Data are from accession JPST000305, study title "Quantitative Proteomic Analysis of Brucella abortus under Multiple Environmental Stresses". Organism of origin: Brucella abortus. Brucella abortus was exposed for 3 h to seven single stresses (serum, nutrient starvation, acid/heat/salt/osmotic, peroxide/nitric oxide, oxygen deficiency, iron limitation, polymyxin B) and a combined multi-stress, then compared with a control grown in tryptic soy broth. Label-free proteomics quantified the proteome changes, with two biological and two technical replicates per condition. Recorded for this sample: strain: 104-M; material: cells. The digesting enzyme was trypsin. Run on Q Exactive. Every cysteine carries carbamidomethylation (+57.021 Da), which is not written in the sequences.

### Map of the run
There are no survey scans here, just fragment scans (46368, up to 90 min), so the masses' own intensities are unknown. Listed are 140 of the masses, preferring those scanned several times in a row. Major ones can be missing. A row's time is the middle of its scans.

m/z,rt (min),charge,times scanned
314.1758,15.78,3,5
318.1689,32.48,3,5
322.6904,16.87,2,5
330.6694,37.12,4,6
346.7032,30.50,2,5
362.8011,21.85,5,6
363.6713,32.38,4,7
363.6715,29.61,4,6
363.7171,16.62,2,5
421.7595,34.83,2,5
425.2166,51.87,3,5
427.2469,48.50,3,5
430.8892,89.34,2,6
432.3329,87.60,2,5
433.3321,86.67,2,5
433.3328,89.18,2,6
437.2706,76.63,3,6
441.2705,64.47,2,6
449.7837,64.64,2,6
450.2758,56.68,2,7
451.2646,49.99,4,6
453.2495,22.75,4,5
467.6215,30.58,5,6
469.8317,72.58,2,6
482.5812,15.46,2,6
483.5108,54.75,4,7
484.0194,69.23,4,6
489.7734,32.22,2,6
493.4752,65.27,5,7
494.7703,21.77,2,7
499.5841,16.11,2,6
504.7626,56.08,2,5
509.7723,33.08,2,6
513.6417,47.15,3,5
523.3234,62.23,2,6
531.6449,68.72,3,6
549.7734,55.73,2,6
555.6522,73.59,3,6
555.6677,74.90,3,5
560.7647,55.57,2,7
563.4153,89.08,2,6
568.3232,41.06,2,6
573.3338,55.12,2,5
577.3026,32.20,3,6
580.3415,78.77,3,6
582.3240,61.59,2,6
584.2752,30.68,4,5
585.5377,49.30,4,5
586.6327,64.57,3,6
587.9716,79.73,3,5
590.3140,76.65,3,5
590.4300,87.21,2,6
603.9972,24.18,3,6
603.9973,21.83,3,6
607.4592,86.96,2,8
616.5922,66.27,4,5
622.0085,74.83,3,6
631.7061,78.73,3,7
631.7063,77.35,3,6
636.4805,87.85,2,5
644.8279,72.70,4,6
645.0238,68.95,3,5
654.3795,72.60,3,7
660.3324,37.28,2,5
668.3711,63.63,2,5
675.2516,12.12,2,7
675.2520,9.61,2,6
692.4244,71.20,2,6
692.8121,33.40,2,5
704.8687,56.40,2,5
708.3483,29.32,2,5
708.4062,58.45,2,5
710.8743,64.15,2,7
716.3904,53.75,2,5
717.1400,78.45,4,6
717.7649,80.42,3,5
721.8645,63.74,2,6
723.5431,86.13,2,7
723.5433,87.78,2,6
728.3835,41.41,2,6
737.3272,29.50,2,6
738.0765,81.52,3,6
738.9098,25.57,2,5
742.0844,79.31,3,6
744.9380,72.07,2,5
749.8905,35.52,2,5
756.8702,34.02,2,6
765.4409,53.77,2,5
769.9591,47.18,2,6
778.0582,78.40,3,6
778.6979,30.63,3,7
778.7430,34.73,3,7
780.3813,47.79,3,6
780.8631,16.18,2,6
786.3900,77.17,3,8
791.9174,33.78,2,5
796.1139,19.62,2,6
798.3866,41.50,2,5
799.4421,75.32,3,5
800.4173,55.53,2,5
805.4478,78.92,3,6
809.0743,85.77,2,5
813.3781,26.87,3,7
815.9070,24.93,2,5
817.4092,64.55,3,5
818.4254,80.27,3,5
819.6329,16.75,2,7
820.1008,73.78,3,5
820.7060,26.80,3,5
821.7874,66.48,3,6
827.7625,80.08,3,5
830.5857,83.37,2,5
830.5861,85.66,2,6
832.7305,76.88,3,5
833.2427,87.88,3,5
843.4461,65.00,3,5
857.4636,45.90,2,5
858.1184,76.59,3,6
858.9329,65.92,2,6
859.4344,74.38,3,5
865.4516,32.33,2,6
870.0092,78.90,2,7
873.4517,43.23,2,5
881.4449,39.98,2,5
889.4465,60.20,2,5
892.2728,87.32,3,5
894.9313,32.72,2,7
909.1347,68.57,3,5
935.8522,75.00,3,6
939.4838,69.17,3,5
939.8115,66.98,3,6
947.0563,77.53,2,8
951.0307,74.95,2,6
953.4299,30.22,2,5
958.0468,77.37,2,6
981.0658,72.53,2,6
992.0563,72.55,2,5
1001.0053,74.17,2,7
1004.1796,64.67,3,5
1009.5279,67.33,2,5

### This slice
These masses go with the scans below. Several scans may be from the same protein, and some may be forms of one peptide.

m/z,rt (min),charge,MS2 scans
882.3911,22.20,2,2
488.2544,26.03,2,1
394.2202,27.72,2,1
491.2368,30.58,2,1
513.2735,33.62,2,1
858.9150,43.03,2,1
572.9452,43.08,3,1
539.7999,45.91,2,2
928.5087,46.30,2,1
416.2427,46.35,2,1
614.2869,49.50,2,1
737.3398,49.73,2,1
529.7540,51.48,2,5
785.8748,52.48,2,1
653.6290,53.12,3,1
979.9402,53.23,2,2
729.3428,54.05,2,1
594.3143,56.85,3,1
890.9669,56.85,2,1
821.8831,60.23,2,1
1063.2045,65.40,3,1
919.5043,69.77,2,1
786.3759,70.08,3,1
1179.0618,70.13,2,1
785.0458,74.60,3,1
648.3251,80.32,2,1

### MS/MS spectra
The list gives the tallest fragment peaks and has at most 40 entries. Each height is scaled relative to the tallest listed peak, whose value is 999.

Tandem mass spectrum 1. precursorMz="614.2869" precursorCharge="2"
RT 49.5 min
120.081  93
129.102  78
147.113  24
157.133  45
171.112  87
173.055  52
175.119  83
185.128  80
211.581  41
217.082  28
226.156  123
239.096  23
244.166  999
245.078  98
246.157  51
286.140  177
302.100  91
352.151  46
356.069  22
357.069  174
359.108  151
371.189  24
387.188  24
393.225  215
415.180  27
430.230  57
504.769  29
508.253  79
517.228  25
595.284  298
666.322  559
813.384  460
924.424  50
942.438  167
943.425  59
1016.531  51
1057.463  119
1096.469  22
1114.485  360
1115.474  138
Ions assigned: immonium F at 120.081; b2 at 171.112; internal GD at 173.055; y1 at 175.119; internal DE-CO at 217.082; internal DE at 245.078; y2 at 246.157; b3 at 286.140; internal GDE at 302.100; a4 at 387.188; y3 at 393.225; b4 at 415.180; y4 at 508.253; y5 at 595.284; y6 at 666.322; y7 at 813.384; y8-H2O at 924.424; y8 at 942.438; y9 at 1057.463; y10-H2O at 1096.469; y10 at 1114.485
Best candidate: LGDEFASDFAR, very high, 99%
From: DUF924 domain-containing protein (BruAb1_1191, Q57CV5)

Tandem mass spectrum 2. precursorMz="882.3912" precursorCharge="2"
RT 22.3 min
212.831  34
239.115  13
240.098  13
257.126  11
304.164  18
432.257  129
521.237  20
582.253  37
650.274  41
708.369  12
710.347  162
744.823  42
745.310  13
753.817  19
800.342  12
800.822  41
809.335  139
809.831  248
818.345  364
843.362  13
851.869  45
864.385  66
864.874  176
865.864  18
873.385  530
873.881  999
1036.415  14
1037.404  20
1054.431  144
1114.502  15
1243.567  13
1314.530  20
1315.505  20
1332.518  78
Ions assigned: nothing assigned
Best candidate: unidentified

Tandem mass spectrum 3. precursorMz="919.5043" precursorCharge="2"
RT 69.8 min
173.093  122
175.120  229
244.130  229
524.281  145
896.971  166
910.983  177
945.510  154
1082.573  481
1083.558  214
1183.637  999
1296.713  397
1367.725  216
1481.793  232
Ions assigned: b2 at 173.093; y1 at 175.120; b3 at 244.130; b6-H2O at 524.281; p-NH3(2+) at 910.983; y8 at 945.510; y9 at 1082.573; y10 at 1183.637; y11 at 1296.713; y13 at 1481.793
Best candidate: TAALNALTHNMILALDR, very high, 99%
From: 3-hydroxyisobutyryl-CoA hydrolase (BruAb1_0775, Q57DZ1)

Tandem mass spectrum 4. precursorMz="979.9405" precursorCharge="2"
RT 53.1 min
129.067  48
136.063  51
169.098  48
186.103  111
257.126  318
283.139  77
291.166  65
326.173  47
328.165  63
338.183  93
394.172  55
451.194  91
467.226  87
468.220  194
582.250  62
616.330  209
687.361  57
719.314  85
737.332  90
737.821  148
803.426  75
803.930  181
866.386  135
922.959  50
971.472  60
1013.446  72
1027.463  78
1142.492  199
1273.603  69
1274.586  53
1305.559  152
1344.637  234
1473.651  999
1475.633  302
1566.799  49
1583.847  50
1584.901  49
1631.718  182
Ions assigned: b2 at 129.067; internal PA at 169.098; b3 at 257.126; b4 at 328.165; y2 at 338.183; y3 at 467.226; b6-H2O at 468.220; y4 at 582.250; y5 at 719.314; y11(2+) at 737.332; b14-H2O(2+) at 737.821; y6 at 866.386; y7 at 1013.446; y8 at 1142.492; y9 at 1305.559; y11 at 1473.651; b14-NH3 at 1475.633; y13 at 1631.718
Best candidate: AGQAGTPAYEFFHDEYR, very high, 99%
From: 3-hydroxyisobutyryl-CoA hydrolase (BruAb1_0775, Q57DZ1)
Apparently also in the isolation window: DGRPNVAMADFVAPVESGK, 2+, precursor 980.49. Ions: y3 at 291.166; y6 at 616.330; b10 at 1027.463; b12 at 1273.603; b13 at 1344.637

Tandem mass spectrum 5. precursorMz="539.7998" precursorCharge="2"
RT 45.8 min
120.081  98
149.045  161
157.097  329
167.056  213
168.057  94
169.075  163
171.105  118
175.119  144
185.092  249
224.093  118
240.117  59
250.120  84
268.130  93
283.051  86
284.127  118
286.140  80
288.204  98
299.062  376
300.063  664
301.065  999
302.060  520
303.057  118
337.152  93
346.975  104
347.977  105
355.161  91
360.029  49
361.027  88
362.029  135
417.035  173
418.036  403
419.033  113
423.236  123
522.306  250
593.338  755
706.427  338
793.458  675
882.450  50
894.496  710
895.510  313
Ions assigned: immonium F at 120.081; a2 at 157.097; y1 at 175.119; b2 at 185.092; b3-H2O at 268.130; b3 at 286.140; b4-H2O at 355.161; y3 at 423.236; y4 at 522.306; y5 at 593.338; y6 at 706.427; y7 at 793.458; y8 at 894.496
Best candidate: SPTSLAVTFR, very high, 99%
From: 3-hydroxyisobutyryl-CoA hydrolase (BruAb1_0775, Q57DZ1)

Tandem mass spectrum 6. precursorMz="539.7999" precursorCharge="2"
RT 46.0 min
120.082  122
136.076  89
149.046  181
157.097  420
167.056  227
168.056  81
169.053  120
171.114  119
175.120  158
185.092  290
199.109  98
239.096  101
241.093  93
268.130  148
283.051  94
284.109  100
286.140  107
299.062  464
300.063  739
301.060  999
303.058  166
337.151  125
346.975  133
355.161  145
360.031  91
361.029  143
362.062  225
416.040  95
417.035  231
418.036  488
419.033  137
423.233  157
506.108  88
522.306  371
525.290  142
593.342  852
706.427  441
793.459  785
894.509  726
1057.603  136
The same precursor as scan 5 and at about the same time. Recurring here: scan 5's b3, y1, y3, y4, y5, y6, y7 and y8.
Ions assigned: immonium F at 120.082; a2 at 157.097; internal AV at 171.114; y1 at 175.120; b2 at 185.092; internal PT at 199.109; b3-H2O at 268.130; b3 at 286.140; b4-H2O at 355.161; y3 at 423.233; y4 at 522.306; y5 at 593.342; y6 at 706.427; y7 at 793.459; y8 at 894.509
Best candidate: SPTSLAVTFR, very high, 99%
From: 3-hydroxyisobutyryl-CoA hydrolase (BruAb1_0775, Q57DZ1)

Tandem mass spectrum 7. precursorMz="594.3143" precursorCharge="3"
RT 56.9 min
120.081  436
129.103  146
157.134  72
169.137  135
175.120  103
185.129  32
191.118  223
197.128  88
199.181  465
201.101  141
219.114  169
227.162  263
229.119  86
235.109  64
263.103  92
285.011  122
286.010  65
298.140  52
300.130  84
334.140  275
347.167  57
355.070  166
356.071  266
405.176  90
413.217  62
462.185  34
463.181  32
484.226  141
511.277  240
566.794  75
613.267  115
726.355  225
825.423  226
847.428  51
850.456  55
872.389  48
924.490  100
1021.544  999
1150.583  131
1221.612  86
Ions assigned: immonium F at 120.081; internal LA-CO at 157.134; y1 at 175.120; internal LA at 185.129; internal FA-CO at 191.118; internal PV at 197.128; a2 at 199.181; internal FA at 219.114; internal DF-CO at 235.109; internal DF at 263.103; internal AEP at 298.140; internal ADF at 334.140; y3 at 347.167; internal ADFA at 405.176; y7(2+) at 413.217; internal DFAE at 463.181; y4 at 484.226; y9(2+) at 511.277; y10-H2O(2+) at 566.794; y5 at 613.267; y6 at 726.355; y7 at 825.423; y8 at 924.490; y9 at 1021.544; y10 at 1150.583; y11 at 1221.612
Best candidate: ILADFAEPVVLEHGDR, very high, 99%
From: Urease accessory protein UreE (ureE, P0C144)

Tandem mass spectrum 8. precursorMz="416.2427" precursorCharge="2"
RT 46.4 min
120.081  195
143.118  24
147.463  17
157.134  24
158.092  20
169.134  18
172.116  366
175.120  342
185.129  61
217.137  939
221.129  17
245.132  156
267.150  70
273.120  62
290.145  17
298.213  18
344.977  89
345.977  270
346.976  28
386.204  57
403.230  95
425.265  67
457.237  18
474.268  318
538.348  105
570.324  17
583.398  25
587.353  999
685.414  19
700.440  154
Ions assigned: internal LA-CO at 157.134; y1-NH3 at 158.092; y1 at 175.120; internal LA at 185.129; a2 at 217.137; b2 at 245.132; y2-NH3 at 273.120; y2 at 290.145; internal ILA at 298.213; y3-NH3 at 386.204; y3 at 403.230; y4-NH3 at 457.237; y4 at 474.268; y5-NH3 at 570.324; y5 at 587.353; y6 at 700.440
Best candidate: MILALDR, very high, 99%
From: 3-hydroxyisobutyryl-CoA hydrolase (BruAb1_0775, Q57DZ1)

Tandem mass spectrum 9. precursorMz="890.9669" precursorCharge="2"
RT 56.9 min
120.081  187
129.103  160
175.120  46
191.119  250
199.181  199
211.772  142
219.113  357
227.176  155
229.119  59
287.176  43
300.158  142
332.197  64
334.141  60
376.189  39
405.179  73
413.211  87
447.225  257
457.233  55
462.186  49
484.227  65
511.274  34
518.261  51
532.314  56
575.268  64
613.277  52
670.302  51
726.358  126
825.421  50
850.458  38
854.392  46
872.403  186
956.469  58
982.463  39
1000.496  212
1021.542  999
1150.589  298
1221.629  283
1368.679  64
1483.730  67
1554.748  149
Same neutral mass as scan 7, at another charge and at about the same time. The peaks in common include scan 7's y4, y5, y6, y7, y9, y9(2+), y10 and y11.
Ions assigned: immonium F at 120.081; y1 at 175.120; internal FA-CO at 191.119; a2 at 199.181; internal FA at 219.113; b2 at 227.176; internal LAD at 300.158; internal ADF at 334.141; internal ADFA at 405.179; internal LADF at 447.225; y4 at 484.227; y9(2+) at 511.274; y5 at 613.277; y6 at 726.358; y7 at 825.421; y9 at 1021.542; y10 at 1150.589; y11 at 1221.629; y12 at 1368.679; y13 at 1483.730; y14 at 1554.748
Best candidate: ILADFAEPVVLEHGDR, very high, 99%
From: Urease accessory protein UreE (ureE, P0C144)

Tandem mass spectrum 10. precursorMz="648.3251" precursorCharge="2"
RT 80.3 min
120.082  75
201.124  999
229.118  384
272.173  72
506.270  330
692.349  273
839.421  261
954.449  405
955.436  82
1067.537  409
Ions assigned: immonium F at 120.082; a2 at 201.124; b2 at 229.118; y2 at 272.173; y4 at 506.270; y5 at 692.349; y6 at 839.421; y7 at 954.449; y8 at 1067.537
Best candidate: DILDFWFSPR, very high, 99%
From: DUF924 domain-containing protein (BruAb1_1191, Q57CV5)

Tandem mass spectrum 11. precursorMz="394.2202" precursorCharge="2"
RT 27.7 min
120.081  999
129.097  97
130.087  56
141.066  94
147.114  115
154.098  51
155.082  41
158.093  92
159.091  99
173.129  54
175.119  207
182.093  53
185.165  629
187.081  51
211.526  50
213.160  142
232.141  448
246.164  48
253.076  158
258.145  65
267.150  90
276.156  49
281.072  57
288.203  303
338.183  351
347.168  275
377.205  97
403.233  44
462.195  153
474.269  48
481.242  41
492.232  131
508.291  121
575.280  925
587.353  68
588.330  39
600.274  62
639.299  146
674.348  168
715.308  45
Ions assigned: y1-NH3 at 158.093; y1 at 175.119; a2 at 185.165; b2 at 213.160; y2 at 232.141; y3 at 347.168; y4 at 462.195; y5 at 575.280; y6 at 674.348
Best candidate: LVLDDGR, very high, 99%
From: Urease accessory protein UreE (ureE, P0C144)

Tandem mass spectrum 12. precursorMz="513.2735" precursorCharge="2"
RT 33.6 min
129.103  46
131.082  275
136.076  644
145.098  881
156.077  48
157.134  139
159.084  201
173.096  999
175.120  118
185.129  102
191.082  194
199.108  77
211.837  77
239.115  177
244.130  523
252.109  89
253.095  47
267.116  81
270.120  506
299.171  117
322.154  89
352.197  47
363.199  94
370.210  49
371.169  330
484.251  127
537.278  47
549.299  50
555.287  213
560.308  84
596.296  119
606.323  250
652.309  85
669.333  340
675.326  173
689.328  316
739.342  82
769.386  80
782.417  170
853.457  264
Relative to scan 3, this peptide measures about 812.46 Da lighter. Recurring here: that scan's b3. Shifted by that mass: scan 3's y9 to 270.120 (y2 here), y10 to 371.169 (y3 here), y11 to 484.251 (y4 here), y13 to 669.333 (y6 here).
Ions assigned: a2 at 145.098; internal AL-CO at 157.134; internal AL at 185.129; internal TH at 239.115; b3 at 244.130; y2-H2O at 252.109; y2-NH3 at 253.095; y2 at 270.120; internal ALN at 299.171; internal LTH at 352.197; internal AALN at 370.210; y3 at 371.169; y4 at 484.251; y5-H2O at 537.278; y5 at 555.287; y6-NH3 at 652.309; y6 at 669.333; y7 at 782.417; y8 at 853.457
Best candidate: TAALNALTHN, very high, 99%
From: 3-hydroxyisobutyryl-CoA hydrolase (BruAb1_0775, Q57DZ1)

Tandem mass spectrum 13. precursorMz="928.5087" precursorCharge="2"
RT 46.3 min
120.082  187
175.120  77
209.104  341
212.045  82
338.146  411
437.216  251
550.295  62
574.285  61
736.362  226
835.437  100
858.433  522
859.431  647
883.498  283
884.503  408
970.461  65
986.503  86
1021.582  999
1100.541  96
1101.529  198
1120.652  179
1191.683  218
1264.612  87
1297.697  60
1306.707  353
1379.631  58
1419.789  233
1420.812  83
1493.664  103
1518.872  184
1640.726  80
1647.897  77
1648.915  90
Ions assigned: y1 at 175.120; b2 at 209.104; b3 at 338.146; b4 at 437.216; b5 at 550.295; b7 at 736.362; b8 at 835.437; y9 at 1021.582; y10 at 1120.652; y11 at 1191.683; y12 at 1306.707; y13 at 1419.789; y14 at 1518.872; y15 at 1647.897
Best candidate: AHEVIDAVPASHIVLER, very high, 99%
From: Urease accessory protein UreE (ureE, P0C144)

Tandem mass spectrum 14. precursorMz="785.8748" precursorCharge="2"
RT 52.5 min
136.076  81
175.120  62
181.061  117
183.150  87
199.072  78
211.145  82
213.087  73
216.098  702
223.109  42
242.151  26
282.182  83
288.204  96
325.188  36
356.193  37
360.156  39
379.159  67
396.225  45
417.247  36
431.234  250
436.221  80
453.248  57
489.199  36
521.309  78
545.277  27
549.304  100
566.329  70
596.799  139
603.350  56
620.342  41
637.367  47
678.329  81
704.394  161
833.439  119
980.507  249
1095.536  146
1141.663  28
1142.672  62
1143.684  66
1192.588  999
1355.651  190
Ions assigned: immonium Y at 136.076; y1 at 175.120; b2-NH3 at 199.072; internal PD at 213.087; b2 at 216.098; y2 at 288.204; internal PDF at 360.156; b3 at 379.159; y3 at 417.247; internal PDFE at 489.199; y10(2+) at 596.799; y5 at 603.350; y11(2+) at 678.329; y6 at 704.394; y7 at 833.439; y8 at 980.507; y9 at 1095.536; y10 at 1192.588; y11 at 1355.651
Best candidate: SQYPDFETSVEIR, very high, 99%
From: 3-hydroxyisobutyryl-CoA hydrolase (BruAb1_0775, Q57DZ1)

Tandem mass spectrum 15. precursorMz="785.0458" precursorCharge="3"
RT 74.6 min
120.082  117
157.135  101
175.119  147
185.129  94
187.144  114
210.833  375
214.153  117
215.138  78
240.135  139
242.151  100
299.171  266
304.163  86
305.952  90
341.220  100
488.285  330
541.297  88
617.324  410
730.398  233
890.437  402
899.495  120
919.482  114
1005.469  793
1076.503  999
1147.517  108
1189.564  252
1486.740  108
Ions assigned: immonium F at 120.082; internal LA-CO at 157.135; y1 at 175.119; internal LA at 185.129; internal TL-CO at 187.144; a2 at 214.153; internal TL at 215.138; b2 at 242.151; y2 at 304.163; b3 at 341.220; y4 at 488.285; b5 at 541.297; y5 at 617.324; y6 at 730.398; y7 at 890.437; y8 at 1005.469; y9 at 1076.503; b11-NH3 at 1147.517; y10 at 1189.564
Best candidate: QLVAECFSGATLADCIEALER, very high, 99%
From: 3-hydroxyisobutyryl-CoA hydrolase (BruAb1_0775, Q57DZ1)

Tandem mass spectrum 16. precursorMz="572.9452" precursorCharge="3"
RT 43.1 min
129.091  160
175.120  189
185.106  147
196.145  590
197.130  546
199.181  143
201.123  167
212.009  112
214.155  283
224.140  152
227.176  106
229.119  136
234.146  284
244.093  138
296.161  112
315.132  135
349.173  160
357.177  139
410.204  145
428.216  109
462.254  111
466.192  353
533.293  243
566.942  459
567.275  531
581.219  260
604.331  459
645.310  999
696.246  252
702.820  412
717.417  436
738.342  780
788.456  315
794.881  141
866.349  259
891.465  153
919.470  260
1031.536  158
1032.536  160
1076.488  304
Ions assigned: y1 at 175.120; internal LD-CO at 201.123; a2 at 214.155; b2-H2O at 224.140; internal LD at 229.119; internal ADG at 244.093; b3-NH3 at 296.161; internal LADG at 357.177; b4-H2O at 410.204; b4 at 428.216; y3 at 466.192; p-H2O(3+) at 566.942; p-NH3(3+) at 567.275; y4 at 581.219; y11(2+) at 645.310; y5 at 696.246; y12(2+) at 702.820; y13(2+) at 738.342; y14(2+) at 794.881; y7 at 866.349; b9-NH3 at 891.465; y9 at 1076.488
Best candidate: QLADGRPLGLDDCMR, very high, 99%
From: 3-hydroxyisobutyryl-CoA hydrolase (BruAb1_0775, Q57DZ1)

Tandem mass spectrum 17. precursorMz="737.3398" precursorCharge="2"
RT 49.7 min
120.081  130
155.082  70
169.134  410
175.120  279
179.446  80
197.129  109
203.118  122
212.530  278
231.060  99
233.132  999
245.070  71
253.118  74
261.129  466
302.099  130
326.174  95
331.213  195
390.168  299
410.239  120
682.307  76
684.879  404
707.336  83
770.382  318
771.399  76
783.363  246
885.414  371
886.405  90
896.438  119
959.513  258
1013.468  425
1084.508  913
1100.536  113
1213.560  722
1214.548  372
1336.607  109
Ions assigned: immonium F at 120.081; y1 at 175.120; b2-CH4SO at 197.129; a2 at 233.132; b2 at 261.129; b3-CH4SO at 326.174; y3 at 331.213; b3 at 390.168; y6 at 770.382; y7 at 885.414; y8 at 1013.468; y9 at 1084.508; y10 at 1213.560
Best candidate: M(ox)LEAQDFYEGVR, very high, 99%
From: 3-hydroxyisobutyryl-CoA hydrolase (BruAb1_0775, Q57DZ1)

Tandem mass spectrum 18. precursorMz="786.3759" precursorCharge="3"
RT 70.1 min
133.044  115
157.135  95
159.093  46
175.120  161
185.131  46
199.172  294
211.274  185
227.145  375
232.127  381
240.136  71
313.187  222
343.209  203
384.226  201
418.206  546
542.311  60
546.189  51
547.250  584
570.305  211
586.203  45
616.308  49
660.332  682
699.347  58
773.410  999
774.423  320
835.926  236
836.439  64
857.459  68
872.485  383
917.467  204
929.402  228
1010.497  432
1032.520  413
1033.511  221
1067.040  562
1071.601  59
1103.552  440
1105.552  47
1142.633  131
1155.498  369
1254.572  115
Ions assigned: immonium C(cam) at 133.044; a2 at 157.135; immonium W at 159.093; y1 at 175.120; b2 at 185.131; b3 at 313.187; b4 at 384.226; y4 at 418.206; a5 at 542.311; y5 at 547.250; b5 at 570.305; y6 at 660.332; b6 at 699.347; y7 at 773.410; y8 at 872.485; b8 at 929.402; y9 at 1032.520; y10 at 1103.552; b10 at 1155.498; b11 at 1254.572
Best candidate: ALQAWEDDPEVACVILEGEGR, very high, 99%
From: 3-hydroxyisobutyryl-CoA hydrolase (BruAb1_0775, Q57DZ1)

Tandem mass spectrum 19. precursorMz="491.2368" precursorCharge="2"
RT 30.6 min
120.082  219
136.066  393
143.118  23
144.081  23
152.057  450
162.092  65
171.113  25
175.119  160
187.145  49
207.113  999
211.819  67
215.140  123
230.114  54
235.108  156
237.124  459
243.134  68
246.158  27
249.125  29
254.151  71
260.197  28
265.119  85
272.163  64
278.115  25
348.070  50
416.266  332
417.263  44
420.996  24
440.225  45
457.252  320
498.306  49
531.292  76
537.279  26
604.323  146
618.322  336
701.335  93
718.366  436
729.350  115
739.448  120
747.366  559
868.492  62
Ions assigned: immonium F at 120.082; internal GL-CO at 143.118; internal GL at 171.113; y1 at 175.119; a2 at 207.113; b2 at 235.108; y2 at 246.158; y4 at 416.266; y5 at 531.292; y6 at 618.322; y7-H2O at 729.350; y7 at 747.366
Best candidate: SFESDGLAR, very high, 99%
From: DUF924 domain-containing protein (BruAb1_1191, Q57CV5)

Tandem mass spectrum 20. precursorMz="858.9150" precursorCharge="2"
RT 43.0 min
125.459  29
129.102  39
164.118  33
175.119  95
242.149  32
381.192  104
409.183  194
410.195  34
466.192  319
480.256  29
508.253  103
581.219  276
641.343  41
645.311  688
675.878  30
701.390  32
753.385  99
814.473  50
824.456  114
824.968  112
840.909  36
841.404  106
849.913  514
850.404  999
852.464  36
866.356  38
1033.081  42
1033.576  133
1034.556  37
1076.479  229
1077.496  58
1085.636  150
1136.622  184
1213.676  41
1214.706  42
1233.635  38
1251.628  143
The same neutral mass as scan 16, at another charge and at about the same time. The peaks in common include scan 16's y1, y3, y4, y7, y9 and y11(2+).
Ions assigned: y1 at 175.119; b2 at 242.149; b4-H2O at 410.195; y3 at 466.192; y4 at 581.219; b6 at 641.343; y11(2+) at 645.311; p-H2O(2+) at 849.913; p-NH3(2+) at 850.404; y7 at 866.356; y9 at 1076.479; b11 at 1136.622; b12-H2O at 1233.635; b12 at 1251.628
Best candidate: QLADGRPLGLDDCMR, very high, 99%
From: 3-hydroxyisobutyryl-CoA hydrolase (BruAb1_0775, Q57DZ1)

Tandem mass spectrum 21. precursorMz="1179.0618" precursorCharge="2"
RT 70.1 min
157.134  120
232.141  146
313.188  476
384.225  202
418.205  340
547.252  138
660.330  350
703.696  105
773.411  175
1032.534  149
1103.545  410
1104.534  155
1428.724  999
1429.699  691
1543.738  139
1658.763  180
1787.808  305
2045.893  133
The same neutral mass as scan 18, in a different charge state and at about the same time. The peaks in common include scan 18's b3, b4, y4, y5, y6, y7, y9 and y10.
Ions assigned: a2 at 157.134; y2 at 232.141; b3 at 313.188; b4 at 384.225; y4 at 418.205; y5 at 547.252; y6 at 660.330; y7 at 773.411; y9 at 1032.534; y10 at 1103.545; y13 at 1428.724; y14 at 1543.738; y15 at 1658.763; y16 at 1787.808
Best candidate: ALQAWEDDPEVACVILEGEGR, very high, 99%
From: 3-hydroxyisobutyryl-CoA hydrolase (BruAb1_0775, Q57DZ1)

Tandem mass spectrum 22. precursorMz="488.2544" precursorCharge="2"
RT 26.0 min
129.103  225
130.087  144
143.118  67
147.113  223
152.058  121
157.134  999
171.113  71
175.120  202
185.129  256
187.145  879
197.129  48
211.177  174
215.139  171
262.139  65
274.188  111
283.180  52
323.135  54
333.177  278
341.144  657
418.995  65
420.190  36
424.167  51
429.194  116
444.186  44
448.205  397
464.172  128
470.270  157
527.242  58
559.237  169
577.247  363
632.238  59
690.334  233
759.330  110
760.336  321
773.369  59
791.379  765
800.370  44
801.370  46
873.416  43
Ions assigned: y1-H2O at 129.103; y1-NH3 at 130.087; y1 at 147.113; a2 at 157.134; b2 at 185.129; internal IT-CO at 187.145; internal IT-H2O at 197.129; internal IT at 215.139; y3 at 333.177; y4 at 448.205; y5-H2O at 559.237; y5 at 577.247; y6 at 690.334; y7-H2O at 773.369; y7 at 791.379
Best candidate: AITLEN(deam)GEK, very high, 99%
From: Urease accessory protein UreE (ureE, P0C144)

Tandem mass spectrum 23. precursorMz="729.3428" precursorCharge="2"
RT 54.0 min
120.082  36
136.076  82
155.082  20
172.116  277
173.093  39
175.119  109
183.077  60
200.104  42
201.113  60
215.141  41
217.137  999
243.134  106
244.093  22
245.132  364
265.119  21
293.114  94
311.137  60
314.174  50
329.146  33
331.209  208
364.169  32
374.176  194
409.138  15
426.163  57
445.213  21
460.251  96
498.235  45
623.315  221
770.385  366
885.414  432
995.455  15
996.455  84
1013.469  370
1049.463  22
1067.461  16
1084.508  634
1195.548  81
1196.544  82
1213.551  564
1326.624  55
Compared with scan 17, the neutral mass is about 15.99 Da lighter. The peaks in common include scan 17's y1, y3, y6, y7, y8, y9 and y10. Shifted by that mass: that scan's b2 to 245.132, b3 to 374.176.
Ions assigned: immonium F at 120.082; immonium Y at 136.076; y1 at 175.119; internal AQ at 200.104; internal LE-CO at 215.141; a2 at 217.137; internal LE at 243.134; internal QD at 244.093; b2 at 245.132; internal YE-CO at 265.119; internal YE at 293.114; internal EAQ-H2O at 311.137; internal LEA at 314.174; internal EAQ at 329.146; y3 at 331.209; b3 at 374.176; internal DFY at 426.163; b4 at 445.213; y4 at 460.251; y8-H2O(2+) at 498.235; y5 at 623.315; y6 at 770.385; y7 at 885.414; y8-H2O at 995.455; y8 at 1013.469; y9 at 1084.508; y10-H2O at 1195.548; y10-H2O+i at 1196.544; y10 at 1213.551; y11 at 1326.624
Best candidate: MLEAQDFYEGVR, very high, 99%
From: 3-hydroxyisobutyryl-CoA hydrolase (BruAb1_0775, Q57DZ1)

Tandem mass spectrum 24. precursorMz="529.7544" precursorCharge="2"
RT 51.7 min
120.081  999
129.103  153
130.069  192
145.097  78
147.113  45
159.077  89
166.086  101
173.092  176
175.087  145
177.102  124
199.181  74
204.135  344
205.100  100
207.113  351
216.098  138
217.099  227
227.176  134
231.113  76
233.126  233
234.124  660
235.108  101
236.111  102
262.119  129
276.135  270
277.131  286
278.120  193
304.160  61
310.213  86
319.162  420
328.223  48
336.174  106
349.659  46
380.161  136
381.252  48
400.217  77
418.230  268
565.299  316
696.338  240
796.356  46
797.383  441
Ions assigned: nothing assigned
Best candidate: unknown

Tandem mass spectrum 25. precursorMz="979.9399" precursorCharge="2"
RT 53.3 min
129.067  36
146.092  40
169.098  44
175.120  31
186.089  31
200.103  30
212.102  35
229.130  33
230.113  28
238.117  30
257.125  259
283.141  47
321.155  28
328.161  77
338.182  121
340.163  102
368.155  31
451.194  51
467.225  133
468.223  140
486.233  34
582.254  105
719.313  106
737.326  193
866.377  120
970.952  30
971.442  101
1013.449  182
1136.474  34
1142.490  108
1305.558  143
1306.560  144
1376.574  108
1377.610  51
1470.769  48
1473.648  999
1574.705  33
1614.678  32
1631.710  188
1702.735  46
Same precursor as scan 4 and at about the same time. Shared peaks include scan 4's y5, y6, y7, y8, y9, y11, y11(2+) and y13.
Ions assigned: b2 at 129.067; internal PA at 169.098; y1 at 175.120; internal GQ at 186.089; internal QA at 200.103; internal AGT-H2O at 212.102; a3 at 229.130; internal AGT at 230.113; b3 at 257.125; y2-NH3 at 321.155; b4 at 328.161; y2 at 338.182; b5-NH3 at 368.155; y3 at 467.225; b6-H2O at 468.223; b6 at 486.233; y4 at 582.254; y5 at 719.313; y11(2+) at 737.326; y6 at 866.377; y7 at 1013.449; y8 at 1142.490; y9 at 1305.558; y9+i at 1306.560; y10 at 1376.574; b13 at 1377.610; y11 at 1473.648; y12 at 1574.705; y13-NH3 at 1614.678; y13 at 1631.710; y14 at 1702.735
Best candidate: AGQAGTPAYEFFHDEYR, very high, 99%
From: 3-hydroxyisobutyryl-CoA hydrolase (BruAb1_0775, Q57DZ1)

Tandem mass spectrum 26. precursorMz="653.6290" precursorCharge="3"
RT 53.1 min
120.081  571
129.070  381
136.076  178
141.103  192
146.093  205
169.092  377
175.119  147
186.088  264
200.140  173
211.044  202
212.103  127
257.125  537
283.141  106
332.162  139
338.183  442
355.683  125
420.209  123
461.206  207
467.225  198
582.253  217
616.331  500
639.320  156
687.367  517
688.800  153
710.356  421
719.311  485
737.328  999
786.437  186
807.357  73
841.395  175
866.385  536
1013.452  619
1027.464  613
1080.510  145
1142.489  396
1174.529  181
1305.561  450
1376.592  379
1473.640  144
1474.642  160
The same neutral mass as scan 25, at another charge and at about the same time. Recurring here: scan 25's y5, y6, y7, y8, y9, y10, y11 and y11(2+).
Ions assigned: immonium F at 120.081; immonium Y at 136.076; y1 at 175.119; internal GQ at 186.088; b3 at 257.125; internal PAY at 332.162; y2 at 338.183; internal PAYE at 461.206; y3 at 467.225; y4 at 582.253; y10(2+) at 688.800; y5 at 719.311; y11(2+) at 737.328; y13-H2O(2+) at 807.357; y6 at 866.385; y7 at 1013.452; y8 at 1142.489; y9 at 1305.561; y10 at 1376.592; y11 at 1473.640; b14-H2O at 1474.642
Best candidate: AGQAGTPAYEFFHDEYR, very high, 99%
From: 3-hydroxyisobutyryl-CoA hydrolase (BruAb1_0775, Q57DZ1)

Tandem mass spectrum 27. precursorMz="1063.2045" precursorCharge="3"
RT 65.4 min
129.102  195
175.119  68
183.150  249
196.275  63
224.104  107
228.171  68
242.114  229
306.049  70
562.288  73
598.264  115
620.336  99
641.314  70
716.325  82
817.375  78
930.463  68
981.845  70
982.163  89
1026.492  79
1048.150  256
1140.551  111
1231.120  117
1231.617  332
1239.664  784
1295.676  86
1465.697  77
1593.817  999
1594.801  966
Ions assigned: y1 at 175.119; b6 at 598.264; internal PATLEE at 641.314; y26(3+) at 981.845; y9 at 1026.492; y10 at 1140.551; y22(2+) at 1231.120; y22(2+)+i at 1231.617; b15 at 1593.817
Best candidate: DGAPAWKPATLEEVKPEQVNAYFANLGDR with an M+1 precursor, low, 60% or anything else, low, 40%
From: 3-hydroxyisobutyryl-CoA hydrolase (BruAb1_0775, Q57DZ1), if the peptide is right

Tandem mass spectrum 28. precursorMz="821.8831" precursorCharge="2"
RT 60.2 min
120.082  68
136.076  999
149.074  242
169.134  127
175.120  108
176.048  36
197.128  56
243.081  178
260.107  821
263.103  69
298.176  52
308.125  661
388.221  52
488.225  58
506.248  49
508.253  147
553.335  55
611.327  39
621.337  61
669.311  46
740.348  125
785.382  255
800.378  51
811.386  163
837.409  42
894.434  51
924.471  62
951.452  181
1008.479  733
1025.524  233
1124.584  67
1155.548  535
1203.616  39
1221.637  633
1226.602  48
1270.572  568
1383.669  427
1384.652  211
Ions assigned: immonium F at 120.082; y1 at 175.120; b2-NH3 at 243.081; b2 at 260.107; internal DF at 263.103; y4 at 508.253; y5 at 621.337; y7 at 837.409; y8 at 894.434; y9 at 951.452; y10 at 1008.479; y11 at 1155.548; y12 at 1270.572; y13 at 1383.669
Best candidate: MQIDFGGGSEIGFER, very high, 99%
From: 3-hydroxyisobutyryl-CoA hydrolase (BruAb1_0775, Q57DZ1)
Apparently also in the isolation window: SGYLPVTLAAYEETK, 2+, precursor 821.43. Ions: b3 at 308.125; y4 at 506.248; y5 at 669.311; y6 at 740.348; y7 at 811.386; y8 at 924.471; y9 at 1025.524; y10 at 1124.584; y11 at 1221.637

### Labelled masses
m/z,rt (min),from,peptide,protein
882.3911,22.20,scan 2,unknown,-
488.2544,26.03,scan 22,AITLEN(deam)GEK,ureE
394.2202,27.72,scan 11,LVLDDGR,ureE
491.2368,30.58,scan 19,SFESDGLAR,DUF924 domain-containing protein (Q57CV5)
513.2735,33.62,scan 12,TAALNALTHN,3-hydroxyisobutyryl-CoA hydrolase (Q57DZ1)
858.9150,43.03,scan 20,QLADGRPLGLDDCMR,3-hydroxyisobutyryl-CoA hydrolase (Q57DZ1)
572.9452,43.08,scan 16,QLADGRPLGLDDCMR,3-hydroxyisobutyryl-CoA hydrolase (Q57DZ1)
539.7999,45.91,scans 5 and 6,SPTSLAVTFR,3-hydroxyisobutyryl-CoA hydrolase (Q57DZ1)
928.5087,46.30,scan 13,AHEVIDAVPASHIVLER,ureE
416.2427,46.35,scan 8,MILALDR,3-hydroxyisobutyryl-CoA hydrolase (Q57DZ1)
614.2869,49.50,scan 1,LGDEFASDFAR,DUF924 domain-containing protein (Q57CV5)
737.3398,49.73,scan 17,M(ox)LEAQDFYEGVR,3-hydroxyisobutyryl-CoA hydrolase (Q57DZ1)
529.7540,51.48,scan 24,unknown,-
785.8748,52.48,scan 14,SQYPDFETSVEIR,3-hydroxyisobutyryl-CoA hydrolase (Q57DZ1)
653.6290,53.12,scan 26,AGQAGTPAYEFFHDEYR,3-hydroxyisobutyryl-CoA hydrolase (Q57DZ1)
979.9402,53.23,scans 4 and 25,AGQAGTPAYEFFHDEYR,3-hydroxyisobutyryl-CoA hydrolase (Q57DZ1)
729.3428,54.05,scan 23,MLEAQDFYEGVR,3-hydroxyisobutyryl-CoA hydrolase (Q57DZ1)
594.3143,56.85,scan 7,ILADFAEPVVLEHGDR,ureE
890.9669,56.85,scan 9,ILADFAEPVVLEHGDR,ureE
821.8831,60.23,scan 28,MQIDFGGGSEIGFER,3-hydroxyisobutyryl-CoA hydrolase (Q57DZ1)
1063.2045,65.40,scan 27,DGAPAWKPATLEEVKPEQVNAYFANLGDR with an M+1 precursor (uncertain),"3-hydroxyisobutyryl-CoA hydrolase (Q57DZ1), if the peptide is right"
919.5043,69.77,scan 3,TAALNALTHNMILALDR,3-hydroxyisobutyryl-CoA hydrolase (Q57DZ1)
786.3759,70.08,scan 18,ALQAWEDDPEVACVILEGEGR,3-hydroxyisobutyryl-CoA hydrolase (Q57DZ1)
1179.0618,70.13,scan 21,ALQAWEDDPEVACVILEGEGR,3-hydroxyisobutyryl-CoA hydrolase (Q57DZ1)
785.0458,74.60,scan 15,QLVAECFSGATLADCIEALER,3-hydroxyisobutyryl-CoA hydrolase (Q57DZ1)
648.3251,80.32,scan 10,DILDFWFSPR,DUF924 domain-containing protein (Q57CV5)

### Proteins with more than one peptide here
- Scans 1, 10 and 19: 3 peptides of DUF924 domain-containing protein (BruAb1_1191, Q57CV5). These scans cover residues 7-16, 79-87 and 133-143 of its 180 residues.
- Scans 3, 4, 5, 6, 8, 12, 14, 15, 16, 17, 18, 20, 21, 23, 25, 26 and 28: 11 peptides of 3-hydroxyisobutyryl-CoA hydrolase (BruAb1_0775, Q57DZ1). These scans cover residues 1-15, 27-64, 78-94, 213-246, 266-290 and 299-310 of its 349 residues. Scan 27 may belong here too.
- Scans 7, 9, 11, 13 and 22: 4 peptides of Urease accessory protein UreE (ureE, P0C144). These scans cover residues 10-26 and 35-66 of its 171 residues.